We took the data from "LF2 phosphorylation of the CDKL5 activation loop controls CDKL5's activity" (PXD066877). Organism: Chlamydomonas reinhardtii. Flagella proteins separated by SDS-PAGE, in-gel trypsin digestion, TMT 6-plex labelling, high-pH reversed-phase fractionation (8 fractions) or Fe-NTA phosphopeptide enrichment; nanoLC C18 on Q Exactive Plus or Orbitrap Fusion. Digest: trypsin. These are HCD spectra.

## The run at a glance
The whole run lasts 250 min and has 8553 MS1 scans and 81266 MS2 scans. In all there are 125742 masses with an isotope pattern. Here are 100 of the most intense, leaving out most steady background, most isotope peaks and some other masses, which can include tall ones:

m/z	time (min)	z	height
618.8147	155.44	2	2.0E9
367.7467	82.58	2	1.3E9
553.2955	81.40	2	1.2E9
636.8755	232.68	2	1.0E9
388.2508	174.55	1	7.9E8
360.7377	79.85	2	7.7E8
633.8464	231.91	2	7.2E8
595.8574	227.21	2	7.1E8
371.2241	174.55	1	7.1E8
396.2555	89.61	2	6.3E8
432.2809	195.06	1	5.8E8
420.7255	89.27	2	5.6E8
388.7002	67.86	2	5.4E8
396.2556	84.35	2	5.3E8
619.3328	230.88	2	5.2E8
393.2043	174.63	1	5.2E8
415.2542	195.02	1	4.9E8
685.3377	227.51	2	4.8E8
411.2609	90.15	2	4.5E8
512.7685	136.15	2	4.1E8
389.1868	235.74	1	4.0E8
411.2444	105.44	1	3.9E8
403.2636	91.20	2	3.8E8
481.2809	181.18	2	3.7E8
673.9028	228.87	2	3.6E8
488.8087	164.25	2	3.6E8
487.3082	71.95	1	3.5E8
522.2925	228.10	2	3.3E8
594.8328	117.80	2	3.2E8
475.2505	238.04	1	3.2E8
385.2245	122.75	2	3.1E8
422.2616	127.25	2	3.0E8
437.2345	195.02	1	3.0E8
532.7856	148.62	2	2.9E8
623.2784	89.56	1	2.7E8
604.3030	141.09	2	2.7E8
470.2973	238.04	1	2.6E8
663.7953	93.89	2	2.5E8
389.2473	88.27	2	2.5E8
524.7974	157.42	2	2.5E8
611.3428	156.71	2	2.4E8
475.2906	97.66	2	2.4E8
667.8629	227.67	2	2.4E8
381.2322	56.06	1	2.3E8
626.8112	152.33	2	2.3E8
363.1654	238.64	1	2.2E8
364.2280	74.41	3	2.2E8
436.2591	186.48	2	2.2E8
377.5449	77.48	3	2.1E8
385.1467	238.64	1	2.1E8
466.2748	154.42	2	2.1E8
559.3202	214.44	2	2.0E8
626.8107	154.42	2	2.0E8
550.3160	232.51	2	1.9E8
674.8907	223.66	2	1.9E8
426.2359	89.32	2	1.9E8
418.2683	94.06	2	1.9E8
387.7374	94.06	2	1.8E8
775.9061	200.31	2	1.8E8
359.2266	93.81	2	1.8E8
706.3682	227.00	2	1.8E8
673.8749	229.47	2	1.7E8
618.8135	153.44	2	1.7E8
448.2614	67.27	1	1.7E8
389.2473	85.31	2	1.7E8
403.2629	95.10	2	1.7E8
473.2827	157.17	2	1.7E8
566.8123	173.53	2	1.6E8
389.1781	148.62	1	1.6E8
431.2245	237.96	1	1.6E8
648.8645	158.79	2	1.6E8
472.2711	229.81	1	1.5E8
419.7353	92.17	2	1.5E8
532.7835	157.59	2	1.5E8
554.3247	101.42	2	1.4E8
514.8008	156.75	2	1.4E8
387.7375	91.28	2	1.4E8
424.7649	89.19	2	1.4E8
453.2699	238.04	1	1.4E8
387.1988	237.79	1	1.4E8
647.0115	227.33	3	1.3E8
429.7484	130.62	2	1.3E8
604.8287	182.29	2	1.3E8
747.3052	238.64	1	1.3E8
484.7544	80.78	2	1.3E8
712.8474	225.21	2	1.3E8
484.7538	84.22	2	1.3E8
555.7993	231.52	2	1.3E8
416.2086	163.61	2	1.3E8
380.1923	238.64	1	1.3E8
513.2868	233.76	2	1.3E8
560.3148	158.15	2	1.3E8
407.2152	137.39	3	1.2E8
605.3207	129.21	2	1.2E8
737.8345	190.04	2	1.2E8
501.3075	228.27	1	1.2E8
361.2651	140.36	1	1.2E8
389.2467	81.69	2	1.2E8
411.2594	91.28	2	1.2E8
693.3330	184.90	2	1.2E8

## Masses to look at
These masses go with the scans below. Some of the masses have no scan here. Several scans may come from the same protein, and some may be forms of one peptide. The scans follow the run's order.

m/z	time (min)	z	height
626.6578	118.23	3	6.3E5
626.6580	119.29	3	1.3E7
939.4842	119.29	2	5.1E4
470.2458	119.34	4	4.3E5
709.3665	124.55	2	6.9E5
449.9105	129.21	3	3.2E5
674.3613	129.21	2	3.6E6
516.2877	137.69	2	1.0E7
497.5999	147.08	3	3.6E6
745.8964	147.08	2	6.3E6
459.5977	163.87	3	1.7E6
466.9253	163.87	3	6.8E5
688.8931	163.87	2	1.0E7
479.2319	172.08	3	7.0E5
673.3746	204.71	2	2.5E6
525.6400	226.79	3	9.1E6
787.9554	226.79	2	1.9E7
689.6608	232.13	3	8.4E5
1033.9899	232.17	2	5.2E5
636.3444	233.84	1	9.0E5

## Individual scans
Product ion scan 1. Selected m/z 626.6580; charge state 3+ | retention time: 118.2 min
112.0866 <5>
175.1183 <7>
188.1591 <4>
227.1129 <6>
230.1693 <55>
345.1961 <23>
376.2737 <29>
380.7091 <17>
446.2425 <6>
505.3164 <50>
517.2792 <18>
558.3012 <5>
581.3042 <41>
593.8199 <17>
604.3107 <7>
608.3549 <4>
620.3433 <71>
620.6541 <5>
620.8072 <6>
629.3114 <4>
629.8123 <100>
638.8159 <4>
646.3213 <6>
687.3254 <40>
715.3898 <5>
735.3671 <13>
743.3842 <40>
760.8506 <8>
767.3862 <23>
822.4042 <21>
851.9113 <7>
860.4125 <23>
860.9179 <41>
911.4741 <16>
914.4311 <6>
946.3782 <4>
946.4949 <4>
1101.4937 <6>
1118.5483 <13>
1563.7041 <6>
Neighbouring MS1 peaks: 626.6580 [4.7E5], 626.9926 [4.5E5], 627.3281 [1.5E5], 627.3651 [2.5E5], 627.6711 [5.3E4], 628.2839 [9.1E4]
Proposed peptide: [TMT6plex]-DTASRPAQSDDEK[TMT6plex]
Probability correct: 99%
Fragment assignments:
| m/z | ion |
|---|---|
| 376.2737 | y1 |
| 505.3164 | y2 |
| 620.3433 | y3 |
| 735.3671 | y4 |
| 822.4042 | y5 |
| 1118.5483 | y8 |
| 767.3862 | y12++ |
| 345.1961 | b1 |
| 446.2425 | b2 |
| 517.2792 | b3 |
| 604.3107 | b4 |
| 380.7091 | b5++ |
| 629.8123 | b10++ |
| 687.3254 | b11++ |
| 629.3114 | y9-NH3++ |
| 743.3842 | b5-NH3 |
| 911.4741 | b7-NH3 |
| 620.8072 | b10-H2O++ |
| 620.6541 | parent-H2O+++ |
| 112.0866 | immonium R-NH3 |
| 230.1693 | cleaved tag |

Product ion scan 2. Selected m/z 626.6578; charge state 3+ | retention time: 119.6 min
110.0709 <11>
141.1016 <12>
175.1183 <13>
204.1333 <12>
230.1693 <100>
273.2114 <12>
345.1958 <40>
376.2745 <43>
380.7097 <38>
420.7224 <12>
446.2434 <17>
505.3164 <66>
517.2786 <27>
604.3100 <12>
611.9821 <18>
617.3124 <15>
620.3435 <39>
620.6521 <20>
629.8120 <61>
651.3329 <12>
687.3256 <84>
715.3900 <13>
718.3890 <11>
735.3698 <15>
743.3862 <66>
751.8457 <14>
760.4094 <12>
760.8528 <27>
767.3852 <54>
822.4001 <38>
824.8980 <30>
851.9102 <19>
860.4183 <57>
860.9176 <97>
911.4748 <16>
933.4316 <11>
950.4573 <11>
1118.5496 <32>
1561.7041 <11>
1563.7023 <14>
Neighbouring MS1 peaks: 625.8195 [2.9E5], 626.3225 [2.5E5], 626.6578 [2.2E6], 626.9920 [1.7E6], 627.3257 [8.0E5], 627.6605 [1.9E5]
The same precursor as scan 1. Shared peaks include that scan's b11++, y1, y2, y3, y4, y5, y8 and y12++.
Proposed peptide: [TMT6plex]-DTASRPAQSDDEK[TMT6plex]
Probability correct: 99%
Fragment assignments:
| m/z | ion |
|---|---|
| 376.2745 | y1 |
| 505.3164 | y2 |
| 620.3435 | y3 |
| 735.3698 | y4 |
| 822.4001 | y5 |
| 950.4573 | y6 |
| 1118.5496 | y8 |
| 767.3852 | y12++ |
| 345.1958 | b1 |
| 446.2434 | b2 |
| 517.2786 | b3 |
| 604.3100 | b4 |
| 760.4094 | b5 |
| 380.7097 | b5++ |
| 629.8120 | b10++ |
| 687.3256 | b11++ |
| 751.8457 | b12++ |
| 933.4316 | y6-NH3 |
| 743.3862 | b5-NH3 |
| 420.7224 | b6-NH3++ |
| 911.4748 | b7-NH3 |
| 620.6521 | parent-H2O+++ |
| 230.1693 | cleaved tag |

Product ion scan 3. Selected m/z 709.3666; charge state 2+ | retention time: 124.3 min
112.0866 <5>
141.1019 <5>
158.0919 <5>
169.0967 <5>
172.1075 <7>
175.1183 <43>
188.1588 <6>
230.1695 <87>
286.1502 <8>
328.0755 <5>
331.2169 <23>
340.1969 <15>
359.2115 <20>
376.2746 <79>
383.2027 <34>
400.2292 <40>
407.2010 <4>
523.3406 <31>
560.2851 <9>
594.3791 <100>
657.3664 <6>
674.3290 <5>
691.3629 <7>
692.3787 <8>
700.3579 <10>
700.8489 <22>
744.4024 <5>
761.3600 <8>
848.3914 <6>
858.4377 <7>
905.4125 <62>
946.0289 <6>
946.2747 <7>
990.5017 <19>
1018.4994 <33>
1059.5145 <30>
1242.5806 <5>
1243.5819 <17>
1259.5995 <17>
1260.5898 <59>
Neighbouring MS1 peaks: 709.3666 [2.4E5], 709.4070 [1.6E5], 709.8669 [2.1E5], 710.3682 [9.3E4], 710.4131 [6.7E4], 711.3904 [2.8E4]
Proposed peptide: [TMT6plex]-ESNNSSGIPAGR
Probability correct: 99%
Fragment assignments:
| m/z | ion |
|---|---|
| 175.1183 | y1 |
| 400.2292 | y4 |
| 657.3664 | y7 |
| 744.4024 | y8 |
| 858.4377 | y9 |
| 1059.5145 | y11 |
| 359.2115 | b1 |
| 560.2851 | b3 |
| 674.3290 | b4 |
| 761.3600 | b5 |
| 848.3914 | b6 |
| 905.4125 | b7 |
| 1018.4994 | b8 |
| 158.0919 | y1-NH3 |
| 286.1502 | y3-NH3 |
| 383.2027 | y4-NH3 |
| 331.2169 | a1 |
| 990.5017 | a8 |
| 700.3579 | parent-H2O++ |
| 700.8489 | parent-NH3++ |
| 141.1019 | internal PA-CO |
| 169.0967 | internal PA |
| 112.0866 | immonium R-NH3 |
| 230.1695 | cleaved tag |

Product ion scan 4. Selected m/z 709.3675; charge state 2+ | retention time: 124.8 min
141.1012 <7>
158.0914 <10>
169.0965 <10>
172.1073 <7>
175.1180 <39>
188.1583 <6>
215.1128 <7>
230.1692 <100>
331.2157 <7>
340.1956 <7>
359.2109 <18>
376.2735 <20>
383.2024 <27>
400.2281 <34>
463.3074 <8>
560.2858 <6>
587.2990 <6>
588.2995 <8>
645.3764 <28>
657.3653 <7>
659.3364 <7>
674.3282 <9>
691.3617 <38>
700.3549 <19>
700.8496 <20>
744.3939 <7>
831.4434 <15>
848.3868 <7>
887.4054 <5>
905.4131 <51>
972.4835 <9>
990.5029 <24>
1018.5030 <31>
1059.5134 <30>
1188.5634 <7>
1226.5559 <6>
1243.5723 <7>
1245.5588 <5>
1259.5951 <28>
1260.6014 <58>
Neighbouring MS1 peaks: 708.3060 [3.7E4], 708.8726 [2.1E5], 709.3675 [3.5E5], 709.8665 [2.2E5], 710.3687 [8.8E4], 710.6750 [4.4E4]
The same precursor as scan 3. The peaks in common include scan 3's b6, b7, b8, y1, y4, y7, y8 and y11.
Proposed peptide: [TMT6plex]-ESNNSSGIPAGR
Probability correct: 99%
Fragment assignments:
| m/z | ion |
|---|---|
| 175.1180 | y1 |
| 400.2281 | y4 |
| 657.3653 | y7 |
| 744.3939 | y8 |
| 972.4835 | y10 |
| 1059.5134 | y11 |
| 359.2109 | b1 |
| 560.2858 | b3 |
| 674.3282 | b4 |
| 848.3868 | b6 |
| 905.4131 | b7 |
| 1018.5030 | b8 |
| 158.0914 | y1-NH3 |
| 215.1128 | y2-NH3 |
| 383.2024 | y4-NH3 |
| 887.4054 | b7-H2O |
| 331.2157 | a1 |
| 990.5029 | a8 |
| 700.3549 | parent-H2O++ |
| 700.8496 | parent-NH3++ |
| 141.1012 | internal PA-CO |
| 169.0965 | internal PA |
| 230.1692 | cleaved tag |

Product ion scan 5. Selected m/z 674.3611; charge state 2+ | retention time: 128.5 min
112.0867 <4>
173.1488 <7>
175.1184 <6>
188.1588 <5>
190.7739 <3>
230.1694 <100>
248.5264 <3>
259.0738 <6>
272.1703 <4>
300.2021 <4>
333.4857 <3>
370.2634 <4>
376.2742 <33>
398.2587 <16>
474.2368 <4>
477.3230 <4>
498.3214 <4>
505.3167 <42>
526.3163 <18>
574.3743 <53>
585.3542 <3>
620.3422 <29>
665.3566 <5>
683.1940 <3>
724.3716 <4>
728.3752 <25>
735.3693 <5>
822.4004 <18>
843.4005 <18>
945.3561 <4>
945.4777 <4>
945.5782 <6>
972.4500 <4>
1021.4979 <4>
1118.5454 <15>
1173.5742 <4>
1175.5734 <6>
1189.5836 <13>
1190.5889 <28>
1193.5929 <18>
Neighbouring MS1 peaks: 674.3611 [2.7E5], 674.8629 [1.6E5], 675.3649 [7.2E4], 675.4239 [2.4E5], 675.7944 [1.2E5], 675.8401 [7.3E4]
Compared with scan 2, the neutral mass is about 530.24 Da lighter. The peaks in common include scan 2's y1, y2, y3, y4 and y5.
Proposed peptide: [TMT6plex]-PAQSDDEK[TMT6plex]
Probability correct: 99%
Fragment assignments:
| m/z | ion |
|---|---|
| 376.2742 | y1 |
| 505.3167 | y2 |
| 620.3422 | y3 |
| 735.3693 | y4 |
| 822.4004 | y5 |
| 1021.4979 | y7 |
| 398.2587 | b2 |
| 526.3163 | b3 |
| 728.3752 | b5 |
| 843.4005 | b6 |
| 972.4500 | b7 |
| 370.2634 | a2 |
| 498.3214 | a3 |
| 665.3566 | parent-H2O++ |
| 230.1694 | cleaved tag |

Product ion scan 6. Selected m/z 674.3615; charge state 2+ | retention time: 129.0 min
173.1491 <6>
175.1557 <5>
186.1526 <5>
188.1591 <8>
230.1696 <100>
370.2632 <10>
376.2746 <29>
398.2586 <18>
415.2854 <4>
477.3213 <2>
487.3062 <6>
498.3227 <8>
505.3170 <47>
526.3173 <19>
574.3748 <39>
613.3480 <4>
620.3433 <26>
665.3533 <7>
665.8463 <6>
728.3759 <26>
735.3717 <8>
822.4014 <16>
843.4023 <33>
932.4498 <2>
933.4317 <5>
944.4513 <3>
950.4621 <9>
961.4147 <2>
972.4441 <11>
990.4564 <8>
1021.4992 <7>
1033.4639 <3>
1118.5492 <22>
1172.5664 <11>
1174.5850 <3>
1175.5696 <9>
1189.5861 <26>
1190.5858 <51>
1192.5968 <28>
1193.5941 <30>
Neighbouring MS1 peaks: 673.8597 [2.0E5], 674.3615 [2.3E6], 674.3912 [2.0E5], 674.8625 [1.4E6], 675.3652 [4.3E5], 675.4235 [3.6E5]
The same precursor as scan 5. Shared peaks include that scan's b6, b7, y1, y2, y3, y4, y5 and y7.
Proposed peptide: [TMT6plex]-PAQSDDEK[TMT6plex]
Probability correct: 99%
Fragment assignments:
| m/z | ion |
|---|---|
| 376.2746 | y1 |
| 505.3170 | y2 |
| 620.3433 | y3 |
| 735.3717 | y4 |
| 822.4014 | y5 |
| 950.4621 | y6 |
| 1021.4992 | y7 |
| 398.2586 | b2 |
| 526.3173 | b3 |
| 613.3480 | b4 |
| 728.3759 | b5 |
| 843.4023 | b6 |
| 972.4441 | b7 |
| 487.3062 | y2-H2O |
| 932.4498 | y6-H2O |
| 933.4317 | y6-NH3 |
| 370.2632 | a2 |
| 498.3227 | a3 |
| 944.4513 | a7 |
| 665.3533 | parent-H2O++ |
| 665.8463 | parent-NH3++ |
| 230.1696 | cleaved tag |

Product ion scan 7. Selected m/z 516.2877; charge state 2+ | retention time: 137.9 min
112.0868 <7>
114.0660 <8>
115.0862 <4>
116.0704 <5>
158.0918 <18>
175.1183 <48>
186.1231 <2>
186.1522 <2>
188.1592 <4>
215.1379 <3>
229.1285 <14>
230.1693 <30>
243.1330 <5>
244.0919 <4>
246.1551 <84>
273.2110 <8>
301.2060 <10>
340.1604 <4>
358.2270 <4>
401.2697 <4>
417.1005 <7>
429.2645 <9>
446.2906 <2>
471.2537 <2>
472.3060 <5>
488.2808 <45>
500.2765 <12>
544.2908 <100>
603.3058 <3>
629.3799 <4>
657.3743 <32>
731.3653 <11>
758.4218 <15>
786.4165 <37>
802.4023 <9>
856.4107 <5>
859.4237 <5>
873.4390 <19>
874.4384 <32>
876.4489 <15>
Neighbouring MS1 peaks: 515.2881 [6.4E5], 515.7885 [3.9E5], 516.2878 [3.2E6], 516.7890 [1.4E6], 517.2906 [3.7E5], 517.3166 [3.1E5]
Proposed peptide: [TMT6plex]-AGADLEAR
Probability correct: 99%
Fragment assignments:
| m/z | ion |
|---|---|
| 175.1183 | y1 |
| 246.1551 | y2 |
| 488.2808 | y4 |
| 603.3058 | y5 |
| 731.3653 | y7 |
| 301.2060 | b1 |
| 358.2270 | b2 |
| 429.2645 | b3 |
| 544.2908 | b4 |
| 657.3743 | b5 |
| 786.4165 | b6 |
| 158.0918 | y1-NH3 |
| 229.1285 | y2-NH3 |
| 471.2537 | y4-NH3 |
| 273.2110 | a1 |
| 401.2697 | a3 |
| 629.3799 | a5 |
| 758.4218 | a6 |
| 215.1379 | internal LE-CO |
| 243.1330 | internal LE |
| 244.0919 | internal GAD |
| 112.0868 | immonium R-NH3 |
| 230.1693 | cleaved tag |

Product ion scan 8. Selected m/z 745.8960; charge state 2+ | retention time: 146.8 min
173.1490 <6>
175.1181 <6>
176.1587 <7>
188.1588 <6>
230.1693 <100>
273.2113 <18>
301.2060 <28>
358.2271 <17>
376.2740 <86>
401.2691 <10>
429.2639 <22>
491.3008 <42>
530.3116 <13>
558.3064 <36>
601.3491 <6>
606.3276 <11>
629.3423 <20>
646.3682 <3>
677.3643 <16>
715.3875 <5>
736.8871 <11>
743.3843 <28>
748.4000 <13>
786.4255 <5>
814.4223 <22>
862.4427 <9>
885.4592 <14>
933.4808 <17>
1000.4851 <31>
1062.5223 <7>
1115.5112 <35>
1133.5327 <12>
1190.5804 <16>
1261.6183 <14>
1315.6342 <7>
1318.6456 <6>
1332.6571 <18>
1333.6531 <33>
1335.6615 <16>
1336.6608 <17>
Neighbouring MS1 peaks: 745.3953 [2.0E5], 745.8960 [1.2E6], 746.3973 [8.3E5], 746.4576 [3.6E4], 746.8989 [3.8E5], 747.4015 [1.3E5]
Proposed peptide: [TMT6plex]-AGAEANAADDK[TMT6plex]
Probability correct: 99%
Fragment assignments:
| m/z | ion |
|---|---|
| 376.2740 | y1 |
| 491.3008 | y2 |
| 606.3276 | y3 |
| 677.3643 | y4 |
| 748.4000 | y5 |
| 862.4427 | y6 |
| 933.4808 | y7 |
| 1062.5223 | y8 |
| 1190.5804 | y10 |
| 301.2060 | b1 |
| 358.2271 | b2 |
| 429.2639 | b3 |
| 558.3064 | b4 |
| 629.3423 | b5 |
| 743.3843 | b6 |
| 814.4223 | b7 |
| 885.4592 | b8 |
| 1000.4851 | b9 |
| 1115.5112 | b10 |
| 273.2113 | a1 |
| 401.2691 | a3 |
| 530.3116 | a4 |
| 601.3491 | a5 |
| 715.3875 | a6 |
| 786.4255 | a7 |
| 736.8871 | parent-H2O++ |
| 230.1693 | cleaved tag |

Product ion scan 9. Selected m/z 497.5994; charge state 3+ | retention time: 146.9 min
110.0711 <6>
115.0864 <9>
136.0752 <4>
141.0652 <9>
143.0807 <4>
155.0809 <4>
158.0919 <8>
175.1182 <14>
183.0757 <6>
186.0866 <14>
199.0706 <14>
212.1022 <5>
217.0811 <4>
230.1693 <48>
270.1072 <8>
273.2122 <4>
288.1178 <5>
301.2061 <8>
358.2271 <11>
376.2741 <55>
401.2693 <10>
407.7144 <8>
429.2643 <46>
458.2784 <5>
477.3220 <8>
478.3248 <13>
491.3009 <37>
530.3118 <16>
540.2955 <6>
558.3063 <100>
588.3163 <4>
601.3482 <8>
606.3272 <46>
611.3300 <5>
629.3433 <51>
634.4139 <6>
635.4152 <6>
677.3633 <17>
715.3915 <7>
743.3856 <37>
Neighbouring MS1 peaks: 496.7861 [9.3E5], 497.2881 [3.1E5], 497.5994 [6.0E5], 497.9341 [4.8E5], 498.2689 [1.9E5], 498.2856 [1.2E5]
The same neutral mass as scan 8, at another charge and at about the same time. Recurring here: that scan's b3, b4, b5, b6, y1, y2, y3 and y4.
Proposed peptide: [TMT6plex]-AGAEANAADDK[TMT6plex]
Probability correct: 99%
Fragment assignments:
| m/z | ion |
|---|---|
| 376.2741 | y1 |
| 491.3009 | y2 |
| 606.3272 | y3 |
| 677.3633 | y4 |
| 301.2061 | b1 |
| 358.2271 | b2 |
| 429.2643 | b3 |
| 558.3063 | b4 |
| 629.3433 | b5 |
| 743.3856 | b6 |
| 588.3163 | y3-H2O |
| 540.2955 | b4-H2O |
| 611.3300 | b5-H2O |
| 273.2122 | a1 |
| 401.2693 | a3 |
| 530.3118 | a4 |
| 601.3482 | a5 |
| 715.3915 | a6 |
| 115.0864 | internal AA-CO |
| 143.0807 | internal AA |
| 158.0919 | internal AN-CO |
| 186.0866 | internal AN |
| 230.1693 | cleaved tag |

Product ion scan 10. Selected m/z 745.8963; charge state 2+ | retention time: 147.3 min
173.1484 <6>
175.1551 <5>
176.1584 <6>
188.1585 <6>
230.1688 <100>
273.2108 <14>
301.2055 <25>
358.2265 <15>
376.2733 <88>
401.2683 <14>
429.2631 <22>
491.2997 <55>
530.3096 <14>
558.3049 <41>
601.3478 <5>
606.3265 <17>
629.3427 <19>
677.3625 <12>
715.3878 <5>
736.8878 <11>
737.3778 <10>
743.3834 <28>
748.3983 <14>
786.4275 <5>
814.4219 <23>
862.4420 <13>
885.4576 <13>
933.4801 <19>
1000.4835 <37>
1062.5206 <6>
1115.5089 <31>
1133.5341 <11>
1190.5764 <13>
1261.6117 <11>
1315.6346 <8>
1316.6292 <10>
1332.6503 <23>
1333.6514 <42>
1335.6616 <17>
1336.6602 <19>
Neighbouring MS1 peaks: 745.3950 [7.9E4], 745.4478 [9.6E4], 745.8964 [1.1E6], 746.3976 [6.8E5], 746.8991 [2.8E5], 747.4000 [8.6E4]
Same precursor as scan 8. The peaks in common include that scan's y2, y3, y4, y5, y6, y7, y8 and y10.
Proposed peptide: [TMT6plex]-AGAEANAADDK[TMT6plex]
Probability correct: 99%
Fragment assignments:
| m/z | ion |
|---|---|
| 376.2733 | y1 |
| 491.2997 | y2 |
| 606.3265 | y3 |
| 677.3625 | y4 |
| 748.3983 | y5 |
| 862.4420 | y6 |
| 933.4801 | y7 |
| 1062.5206 | y8 |
| 1190.5764 | y10 |
| 301.2055 | b1 |
| 358.2265 | b2 |
| 429.2631 | b3 |
| 558.3049 | b4 |
| 629.3427 | b5 |
| 743.3834 | b6 |
| 814.4219 | b7 |
| 885.4576 | b8 |
| 1000.4835 | b9 |
| 1115.5089 | b10 |
| 273.2108 | a1 |
| 401.2683 | a3 |
| 530.3096 | a4 |
| 601.3478 | a5 |
| 715.3878 | a6 |
| 786.4275 | a7 |
| 736.8878 | parent-H2O++ |
| 737.3778 | parent-NH3++ |
| 230.1688 | cleaved tag |

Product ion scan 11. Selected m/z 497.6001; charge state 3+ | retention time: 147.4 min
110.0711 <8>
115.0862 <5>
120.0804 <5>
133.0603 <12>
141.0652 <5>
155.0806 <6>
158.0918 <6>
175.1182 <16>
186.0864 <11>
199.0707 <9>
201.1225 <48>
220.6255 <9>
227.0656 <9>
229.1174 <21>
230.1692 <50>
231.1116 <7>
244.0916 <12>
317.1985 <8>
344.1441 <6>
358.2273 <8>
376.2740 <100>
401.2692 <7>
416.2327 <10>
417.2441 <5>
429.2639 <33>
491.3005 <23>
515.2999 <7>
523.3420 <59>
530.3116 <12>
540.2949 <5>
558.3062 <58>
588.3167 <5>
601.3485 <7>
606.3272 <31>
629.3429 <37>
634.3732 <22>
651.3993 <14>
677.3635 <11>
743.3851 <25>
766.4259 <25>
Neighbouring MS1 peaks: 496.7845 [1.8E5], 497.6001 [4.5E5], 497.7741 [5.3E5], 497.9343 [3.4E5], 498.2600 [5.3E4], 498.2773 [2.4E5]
Same neutral mass as scan 10, in a different charge state and at about the same time. The peaks in common include that scan's b3, b4, b5, b6, y1, y2, y3 and y4.
Proposed peptide: [TMT6plex]-AGAEANAADDK[TMT6plex]
Probability correct: 99%
Fragment assignments:
| m/z | ion |
|---|---|
| 376.2740 | y1 |
| 491.3005 | y2 |
| 606.3272 | y3 |
| 677.3635 | y4 |
| 358.2273 | b2 |
| 429.2639 | b3 |
| 558.3062 | b4 |
| 629.3429 | b5 |
| 743.3851 | b6 |
| 588.3167 | y3-H2O |
| 540.2949 | b4-H2O |
| 401.2692 | a3 |
| 530.3116 | a4 |
| 601.3485 | a5 |
| 158.0918 | internal AN-CO |
| 186.0864 | internal AN |
| 230.1692 | cleaved tag |

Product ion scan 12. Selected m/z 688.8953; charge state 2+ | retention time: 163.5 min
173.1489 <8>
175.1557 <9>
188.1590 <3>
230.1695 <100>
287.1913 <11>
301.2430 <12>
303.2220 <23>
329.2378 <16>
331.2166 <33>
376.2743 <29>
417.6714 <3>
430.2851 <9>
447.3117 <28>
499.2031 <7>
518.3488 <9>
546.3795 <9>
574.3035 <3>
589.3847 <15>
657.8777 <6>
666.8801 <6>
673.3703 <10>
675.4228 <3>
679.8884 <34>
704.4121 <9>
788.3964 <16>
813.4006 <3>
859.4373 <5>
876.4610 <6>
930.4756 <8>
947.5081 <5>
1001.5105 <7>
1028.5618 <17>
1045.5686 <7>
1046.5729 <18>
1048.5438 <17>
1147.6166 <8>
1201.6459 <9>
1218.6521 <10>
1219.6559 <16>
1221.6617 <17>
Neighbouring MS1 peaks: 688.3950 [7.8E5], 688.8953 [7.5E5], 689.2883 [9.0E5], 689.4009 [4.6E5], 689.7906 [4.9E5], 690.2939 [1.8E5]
Proposed peptide: [TMT6plex]-VTAGDDAAAK[TMT6plex]
Probability correct: 99%
Fragment assignments:
| m/z | ion |
|---|---|
| 376.2743 | y1 |
| 447.3117 | y2 |
| 518.3488 | y3 |
| 589.3847 | y4 |
| 704.4121 | y5 |
| 876.4610 | y7 |
| 1048.5438 | y9 |
| 329.2378 | b1 |
| 430.2851 | b2 |
| 673.3703 | b5 |
| 788.3964 | b6 |
| 859.4373 | b7 |
| 930.4756 | b8 |
| 1001.5105 | b9 |
| 301.2430 | a1 |
| 679.8884 | parent-H2O++ |
| 230.1695 | cleaved tag |

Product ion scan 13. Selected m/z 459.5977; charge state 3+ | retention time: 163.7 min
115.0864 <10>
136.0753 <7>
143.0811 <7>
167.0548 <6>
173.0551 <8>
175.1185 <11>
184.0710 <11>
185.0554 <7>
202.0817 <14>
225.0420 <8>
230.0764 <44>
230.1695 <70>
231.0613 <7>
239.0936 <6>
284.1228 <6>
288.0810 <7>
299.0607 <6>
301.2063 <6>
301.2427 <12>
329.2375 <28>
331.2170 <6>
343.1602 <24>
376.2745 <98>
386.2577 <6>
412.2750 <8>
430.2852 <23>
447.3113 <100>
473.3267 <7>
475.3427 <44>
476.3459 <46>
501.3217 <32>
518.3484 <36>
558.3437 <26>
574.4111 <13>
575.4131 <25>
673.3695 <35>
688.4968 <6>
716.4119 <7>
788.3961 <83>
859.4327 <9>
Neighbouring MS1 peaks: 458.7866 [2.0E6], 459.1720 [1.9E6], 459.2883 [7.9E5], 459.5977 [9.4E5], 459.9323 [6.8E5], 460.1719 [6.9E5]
Same neutral mass as scan 12, in a different charge state and at about the same time. Shared peaks include that scan's b1, b2, b5, b6, b7, y1, y2 and y3.
Proposed peptide: [TMT6plex]-VTAGDDAAAK[TMT6plex]
Probability correct: 99%
Fragment assignments:
| m/z | ion |
|---|---|
| 376.2745 | y1 |
| 447.3113 | y2 |
| 518.3484 | y3 |
| 329.2375 | b1 |
| 430.2852 | b2 |
| 501.3217 | b3 |
| 558.3437 | b4 |
| 673.3695 | b5 |
| 788.3961 | b6 |
| 859.4327 | b7 |
| 412.2750 | b2-H2O |
| 301.2427 | a1 |
| 473.3267 | a3 |
| 115.0864 | internal AA-CO |
| 143.0811 | internal AA |
| 173.0551 | internal GD |
| 231.0613 | internal DD |
| 288.0810 | internal GDD |
| 230.1695 | cleaved tag |

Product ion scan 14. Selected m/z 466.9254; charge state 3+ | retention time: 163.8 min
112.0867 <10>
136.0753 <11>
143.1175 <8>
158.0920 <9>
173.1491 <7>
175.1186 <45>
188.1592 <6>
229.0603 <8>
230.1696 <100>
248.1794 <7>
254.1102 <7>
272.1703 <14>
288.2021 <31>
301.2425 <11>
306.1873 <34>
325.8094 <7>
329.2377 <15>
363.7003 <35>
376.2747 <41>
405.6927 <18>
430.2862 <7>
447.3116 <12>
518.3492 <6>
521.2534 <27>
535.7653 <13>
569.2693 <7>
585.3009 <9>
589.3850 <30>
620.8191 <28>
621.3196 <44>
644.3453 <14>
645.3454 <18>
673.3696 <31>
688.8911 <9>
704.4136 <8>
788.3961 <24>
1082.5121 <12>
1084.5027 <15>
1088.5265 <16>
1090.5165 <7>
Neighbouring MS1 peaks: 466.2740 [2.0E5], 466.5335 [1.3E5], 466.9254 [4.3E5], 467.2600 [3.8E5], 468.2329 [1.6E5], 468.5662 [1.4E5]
Against scan 12, the neutral mass is about 21.98 Da heavier. Shared peaks include that scan's b1, b2, b5, y1, y2, y3 and y4.
Proposed peptide: [TMT6plex]-VTAGDDAAAK[TMT6plex], carrying a sodium ion in place of a proton (+21.982 Da) at an undetermined site
Probability correct: 90%
Fragment assignments:
| m/z | ion |
|---|---|
| 376.2747 | y1 |
| 447.3116 | y2 |
| 518.3492 | y3 |
| 589.3850 | y4 |
| 363.7003 | y5++ |
| 535.7653 | y9++ |
| 329.2377 | b1 |
| 430.2862 | b2 |
| 673.3696 | b5 |
| 301.2425 | a1 |
| 230.1696 | cleaved tag |

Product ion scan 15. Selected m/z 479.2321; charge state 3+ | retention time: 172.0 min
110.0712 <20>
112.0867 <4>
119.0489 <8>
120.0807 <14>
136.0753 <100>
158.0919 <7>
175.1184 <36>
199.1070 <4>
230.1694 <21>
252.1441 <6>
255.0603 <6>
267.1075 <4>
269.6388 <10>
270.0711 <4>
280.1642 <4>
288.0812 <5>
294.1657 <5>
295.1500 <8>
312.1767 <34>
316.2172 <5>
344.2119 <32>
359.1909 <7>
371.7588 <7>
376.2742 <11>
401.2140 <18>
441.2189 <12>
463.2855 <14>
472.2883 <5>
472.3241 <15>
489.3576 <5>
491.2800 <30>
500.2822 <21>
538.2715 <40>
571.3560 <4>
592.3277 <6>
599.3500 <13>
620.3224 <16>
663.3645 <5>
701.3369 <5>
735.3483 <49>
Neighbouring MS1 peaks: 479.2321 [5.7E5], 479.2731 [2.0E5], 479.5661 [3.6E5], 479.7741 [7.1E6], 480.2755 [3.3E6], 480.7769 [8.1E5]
Proposed peptide: [TMT6plex]-NFEDYPEHR
Probability correct: 99%
Fragment assignments:
| m/z | ion |
|---|---|
| 175.1184 | y1 |
| 312.1767 | y2 |
| 441.2189 | y3 |
| 538.2715 | y4 |
| 269.6388 | y4++ |
| 701.3369 | y5 |
| 344.2119 | b1 |
| 491.2800 | b2 |
| 620.3224 | b3 |
| 735.3483 | b4 |
| 158.0919 | y1-NH3 |
| 294.1657 | y2-H2O |
| 295.1500 | y2-NH3 |
| 316.2172 | a1 |
| 463.2855 | a2 |
| 592.3277 | a3 |
| 267.1075 | internal EH |
| 110.0712 | immonium H |
| 112.0867 | immonium R-NH3 |
| 120.0807 | immonium F |
| 136.0753 | immonium Y |
| 230.1694 | cleaved tag |

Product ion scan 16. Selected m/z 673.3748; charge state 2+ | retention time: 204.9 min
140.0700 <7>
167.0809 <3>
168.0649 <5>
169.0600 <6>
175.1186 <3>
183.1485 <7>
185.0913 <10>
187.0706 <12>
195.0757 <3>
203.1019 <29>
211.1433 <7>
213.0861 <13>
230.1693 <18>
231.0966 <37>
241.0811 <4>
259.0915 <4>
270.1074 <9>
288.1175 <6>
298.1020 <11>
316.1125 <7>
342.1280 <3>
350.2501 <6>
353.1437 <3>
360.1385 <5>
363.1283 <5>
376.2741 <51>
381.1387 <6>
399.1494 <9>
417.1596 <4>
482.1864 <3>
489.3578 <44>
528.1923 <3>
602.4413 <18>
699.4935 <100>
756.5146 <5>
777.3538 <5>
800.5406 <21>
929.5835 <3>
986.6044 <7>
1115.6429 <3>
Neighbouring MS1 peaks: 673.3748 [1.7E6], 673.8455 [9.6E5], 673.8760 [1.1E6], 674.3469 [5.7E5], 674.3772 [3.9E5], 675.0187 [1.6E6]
Proposed peptide: TEEGETPLLK[TMT6plex]
Probability correct: 99%
Fragment assignments:
| m/z | ion |
|---|---|
| 376.2741 | y1 |
| 489.3578 | y2 |
| 602.4413 | y3 |
| 699.4935 | y4 |
| 800.5406 | y5 |
| 929.5835 | y6 |
| 986.6044 | y7 |
| 1115.6429 | y8 |
| 231.0966 | b2 |
| 360.1385 | b3 |
| 417.1596 | b4 |
| 213.0861 | b2-H2O |
| 342.1280 | b3-H2O |
| 399.1494 | b4-H2O |
| 528.1923 | b5-H2O |
| 203.1019 | a2 |
| 169.0600 | internal EG-H2O |
| 183.1485 | internal PL-CO |
| 187.0706 | internal EG |
| 211.1433 | internal PL |
| 241.0811 | internal EE-H2O |
| 259.0915 | internal EE |
| 270.1074 | internal GET-H2O |
| 288.1175 | internal GET |
| 298.1020 | internal EEG-H2O |
| 316.1125 | internal EEG |
| 230.1693 | cleaved tag |

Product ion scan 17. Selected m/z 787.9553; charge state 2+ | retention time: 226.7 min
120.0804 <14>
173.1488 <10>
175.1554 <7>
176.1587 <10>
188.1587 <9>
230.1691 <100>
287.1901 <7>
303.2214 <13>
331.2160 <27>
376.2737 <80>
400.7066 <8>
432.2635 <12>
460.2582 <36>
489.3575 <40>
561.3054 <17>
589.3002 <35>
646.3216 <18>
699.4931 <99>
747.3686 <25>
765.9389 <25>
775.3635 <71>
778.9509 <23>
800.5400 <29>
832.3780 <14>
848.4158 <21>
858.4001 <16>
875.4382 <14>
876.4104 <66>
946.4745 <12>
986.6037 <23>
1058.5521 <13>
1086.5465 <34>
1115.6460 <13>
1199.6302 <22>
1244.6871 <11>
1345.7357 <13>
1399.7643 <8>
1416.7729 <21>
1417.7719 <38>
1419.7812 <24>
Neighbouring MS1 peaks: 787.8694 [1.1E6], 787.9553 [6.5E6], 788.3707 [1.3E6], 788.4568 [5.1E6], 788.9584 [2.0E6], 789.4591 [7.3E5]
Compared with scan 16, the neutral mass is about 229.16 Da heavier. Shared peaks include scan 16's y1, y2, y4, y5, y7 and y8. Shifted by that mass: that scan's b2 to 460.2582, b3 to 589.3002, b4 to 646.3216.
Proposed peptide: [TMT6plex]-TEEGETPLLK[TMT6plex]
Probability correct: 99%
Fragment assignments:
| m/z | ion |
|---|---|
| 376.2737 | y1 |
| 489.3575 | y2 |
| 699.4931 | y4 |
| 800.5400 | y5 |
| 986.6037 | y7 |
| 1115.6460 | y8 |
| 1244.6871 | y9 |
| 331.2160 | b1 |
| 460.2582 | b2 |
| 589.3002 | b3 |
| 646.3216 | b4 |
| 775.3635 | b5 |
| 876.4104 | b6 |
| 1086.5465 | b8 |
| 1199.6302 | b9 |
| 858.4001 | b6-H2O |
| 303.2214 | a1 |
| 432.2635 | a2 |
| 561.3054 | a3 |
| 747.3686 | a5 |
| 848.4158 | a6 |
| 1058.5521 | a8 |
| 778.9509 | parent-H2O++ |
| 230.1691 | cleaved tag |

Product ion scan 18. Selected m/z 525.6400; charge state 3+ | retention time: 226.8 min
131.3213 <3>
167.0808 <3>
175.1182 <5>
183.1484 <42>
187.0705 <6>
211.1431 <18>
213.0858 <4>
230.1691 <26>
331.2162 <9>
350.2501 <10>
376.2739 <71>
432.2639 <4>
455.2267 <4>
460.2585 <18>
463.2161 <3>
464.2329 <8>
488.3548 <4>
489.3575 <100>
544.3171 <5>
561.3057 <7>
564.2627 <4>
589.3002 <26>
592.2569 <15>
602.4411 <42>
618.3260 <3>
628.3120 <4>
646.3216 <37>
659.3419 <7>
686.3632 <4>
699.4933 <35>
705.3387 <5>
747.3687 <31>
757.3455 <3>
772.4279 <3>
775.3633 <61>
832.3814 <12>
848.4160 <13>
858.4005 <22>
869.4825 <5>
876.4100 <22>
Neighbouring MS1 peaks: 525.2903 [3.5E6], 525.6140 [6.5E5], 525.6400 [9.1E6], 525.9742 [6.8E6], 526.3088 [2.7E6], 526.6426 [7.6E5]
The same neutral mass as scan 17, at another charge and at about the same time. Recurring here: that scan's b2, b3, b4, b5, b6, y1, y2 and y4.
Proposed peptide: [TMT6plex]-TEEGETPLLK[TMT6plex]
Probability correct: 99%
Fragment assignments:
| m/z | ion |
|---|---|
| 376.2739 | y1 |
| 489.3575 | y2 |
| 602.4411 | y3 |
| 699.4933 | y4 |
| 350.2501 | y4++ |
| 331.2162 | b1 |
| 460.2585 | b2 |
| 589.3002 | b3 |
| 646.3216 | b4 |
| 775.3633 | b5 |
| 876.4100 | b6 |
| 628.3120 | b4-H2O |
| 757.3455 | b5-H2O |
| 858.4005 | b6-H2O |
| 432.2639 | a2 |
| 561.3057 | a3 |
| 618.3260 | a4 |
| 747.3687 | a5 |
| 848.4160 | a6 |
| 183.1484 | internal PL-CO |
| 187.0705 | internal EG |
| 211.1431 | internal PL |
| 230.1691 | cleaved tag |

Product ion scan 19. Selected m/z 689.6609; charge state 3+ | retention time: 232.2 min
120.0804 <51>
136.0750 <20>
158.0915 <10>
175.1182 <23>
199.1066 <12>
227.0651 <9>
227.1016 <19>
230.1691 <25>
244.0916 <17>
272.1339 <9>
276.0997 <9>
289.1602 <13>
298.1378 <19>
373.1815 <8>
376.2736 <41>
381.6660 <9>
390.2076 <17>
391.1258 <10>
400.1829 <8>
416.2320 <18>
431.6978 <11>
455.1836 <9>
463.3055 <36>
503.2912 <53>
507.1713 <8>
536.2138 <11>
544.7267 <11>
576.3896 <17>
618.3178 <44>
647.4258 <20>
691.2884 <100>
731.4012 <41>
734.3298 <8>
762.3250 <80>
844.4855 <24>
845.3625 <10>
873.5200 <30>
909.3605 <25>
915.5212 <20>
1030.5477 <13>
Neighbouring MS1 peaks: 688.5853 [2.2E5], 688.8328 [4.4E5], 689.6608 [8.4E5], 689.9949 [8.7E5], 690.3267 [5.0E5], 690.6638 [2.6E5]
Proposed peptide: [TMT6plex]-ADC[Carbamidomethyl]DAM[Oxidation]QDALLDITGGR
Probability correct: 99%
Fragment assignments:
| m/z | ion |
|---|---|
| 175.1182 | y1 |
| 289.1602 | y3 |
| 390.2076 | y4 |
| 503.2912 | y5 |
| 618.3178 | y6 |
| 731.4012 | y7 |
| 844.4855 | y8 |
| 915.5212 | y9 |
| 1030.5477 | y10 |
| 416.2320 | b2 |
| 691.2884 | b4 |
| 762.3250 | b5 |
| 909.3605 | b6 |
| 158.0915 | y1-NH3 |
| 272.1339 | y3-NH3 |
| 373.1815 | y4-NH3 |
| 845.3625 | b6-CH4SO |
| 734.3298 | a5 |
| 244.0916 | internal QD |
| 276.0997 | internal M[Oxidation]Q |
| 391.1258 | internal M[Oxidation]QD |
| 230.1691 | cleaved tag |

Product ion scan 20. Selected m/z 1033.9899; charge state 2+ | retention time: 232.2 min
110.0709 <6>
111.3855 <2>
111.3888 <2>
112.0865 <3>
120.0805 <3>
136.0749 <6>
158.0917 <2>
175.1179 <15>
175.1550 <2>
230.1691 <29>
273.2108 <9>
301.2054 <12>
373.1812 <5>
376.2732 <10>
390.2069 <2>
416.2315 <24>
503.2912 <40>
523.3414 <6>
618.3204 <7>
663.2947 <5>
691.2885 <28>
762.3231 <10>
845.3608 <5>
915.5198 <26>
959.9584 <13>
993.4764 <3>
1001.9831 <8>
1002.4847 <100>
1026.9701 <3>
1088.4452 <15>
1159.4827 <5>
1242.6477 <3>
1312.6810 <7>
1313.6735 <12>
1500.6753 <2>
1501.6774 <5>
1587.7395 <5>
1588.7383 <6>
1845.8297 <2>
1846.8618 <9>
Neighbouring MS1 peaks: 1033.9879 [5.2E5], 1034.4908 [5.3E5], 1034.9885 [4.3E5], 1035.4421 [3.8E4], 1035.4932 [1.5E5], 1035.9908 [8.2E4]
Same neutral mass as scan 19, at another charge and at about the same time. Shared peaks include scan 19's b2, b4, b5, y1, y4, y5, y6 and y9.
Proposed peptide: [TMT6plex]-ADC[Carbamidomethyl]DAM[Oxidation]QDALLDITGGR
Probability correct: 99%
Fragment assignments:
| m/z | ion |
|---|---|
| 175.1179 | y1 |
| 390.2069 | y4 |
| 503.2912 | y5 |
| 618.3204 | y6 |
| 915.5198 | y9 |
| 301.2054 | b1 |
| 416.2315 | b2 |
| 691.2885 | b4 |
| 762.3231 | b5 |
| 158.0917 | y1-NH3 |
| 373.1812 | y4-NH3 |
| 1312.6810 | y13-CH4SO |
| 1587.7395 | y15-CH4SO |
| 845.3608 | b6-CH4SO |
| 1088.4452 | b8-CH4SO |
| 1159.4827 | b9-CH4SO |
| 1500.6753 | b12-CH4SO |
| 273.2108 | a1 |
| 663.2947 | a4 |
| 1001.9831 | parent-CH4SO++ |
| 112.0865 | immonium R-NH3 |
| 230.1691 | cleaved tag |
| 1313.6735 | y13-CH4SO iso1 |
| 1588.7383 | y15-CH4SO iso1 |

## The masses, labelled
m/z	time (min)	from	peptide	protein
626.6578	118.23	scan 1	[TMT6plex]-DTASRPAQSDDEK[TMT6plex]	Uncharacterized protein (A0A2K3CRC2)
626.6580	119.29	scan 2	[TMT6plex]-DTASRPAQSDDEK[TMT6plex]	Uncharacterized protein (A0A2K3CRC2)
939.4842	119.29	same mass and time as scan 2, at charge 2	[TMT6plex]-DTASRPAQSDDEK[TMT6plex]	Uncharacterized protein (A0A2K3CRC2)
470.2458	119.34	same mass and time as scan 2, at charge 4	[TMT6plex]-DTASRPAQSDDEK[TMT6plex]	Uncharacterized protein (A0A2K3CRC2)
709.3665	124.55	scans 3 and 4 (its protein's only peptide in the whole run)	[TMT6plex]-ESNNSSGIPAGR	Uncharacterized protein (A0A2K3DNL9) (rests on one peptide)
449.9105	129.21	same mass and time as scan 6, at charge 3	[TMT6plex]-PAQSDDEK[TMT6plex]	Uncharacterized protein (A0A2K3CRC2)
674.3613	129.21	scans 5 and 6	[TMT6plex]-PAQSDDEK[TMT6plex]	Uncharacterized protein (A0A2K3CRC2)
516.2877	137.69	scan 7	[TMT6plex]-AGADLEAR	Uncharacterized protein (A0A2K3CRC2)
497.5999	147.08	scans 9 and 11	[TMT6plex]-AGAEANAADDK[TMT6plex]	Uncharacterized protein (A0A2K3CRC2)
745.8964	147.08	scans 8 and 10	[TMT6plex]-AGAEANAADDK[TMT6plex]	Uncharacterized protein (A0A2K3CRC2)
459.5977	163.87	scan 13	[TMT6plex]-VTAGDDAAAK[TMT6plex]	Uncharacterized protein (A0A2K3CRC2)
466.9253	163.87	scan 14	[TMT6plex]-VTAGDDAAAK[TMT6plex] and a sodium ion in place of a proton (+21.982 Da), position not fixed by the fragments	Uncharacterized protein (A0A2K3CRC2)
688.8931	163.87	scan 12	[TMT6plex]-VTAGDDAAAK[TMT6plex]	Uncharacterized protein (A0A2K3CRC2)
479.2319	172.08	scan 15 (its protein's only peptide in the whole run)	[TMT6plex]-NFEDYPEHR	Uncharacterized protein (A8J2W2) (rests on one peptide)
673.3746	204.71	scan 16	TEEGETPLLK[TMT6plex]	Uncharacterized protein (A0A2K3CRC2)
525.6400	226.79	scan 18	[TMT6plex]-TEEGETPLLK[TMT6plex]	Uncharacterized protein (A0A2K3CRC2)
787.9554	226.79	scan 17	[TMT6plex]-TEEGETPLLK[TMT6plex]	Uncharacterized protein (A0A2K3CRC2)
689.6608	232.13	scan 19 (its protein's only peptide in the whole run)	[TMT6plex]-ADC[Carbamidomethyl]DAM[Oxidation]QDALLDITGGR	Uncharacterized protein (A8IYH1) (rests on one peptide)
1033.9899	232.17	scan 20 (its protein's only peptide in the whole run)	[TMT6plex]-ADC[Carbamidomethyl]DAM[Oxidation]QDALLDITGGR	Uncharacterized protein (A8IYH1) (rests on one peptide)
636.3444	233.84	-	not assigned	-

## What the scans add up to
- Scans 1, 2, 5, 6, 7, 8, 9, 10, 11, 12, 13, 14, 16, 17 and 18: 6 peptides of Uncharacterized protein (CHLRE_17g735350v5, A0A2K3CRC2). These scans cover residues 21-30, 72-84, 205-215 and 238-255 of its 371 residues.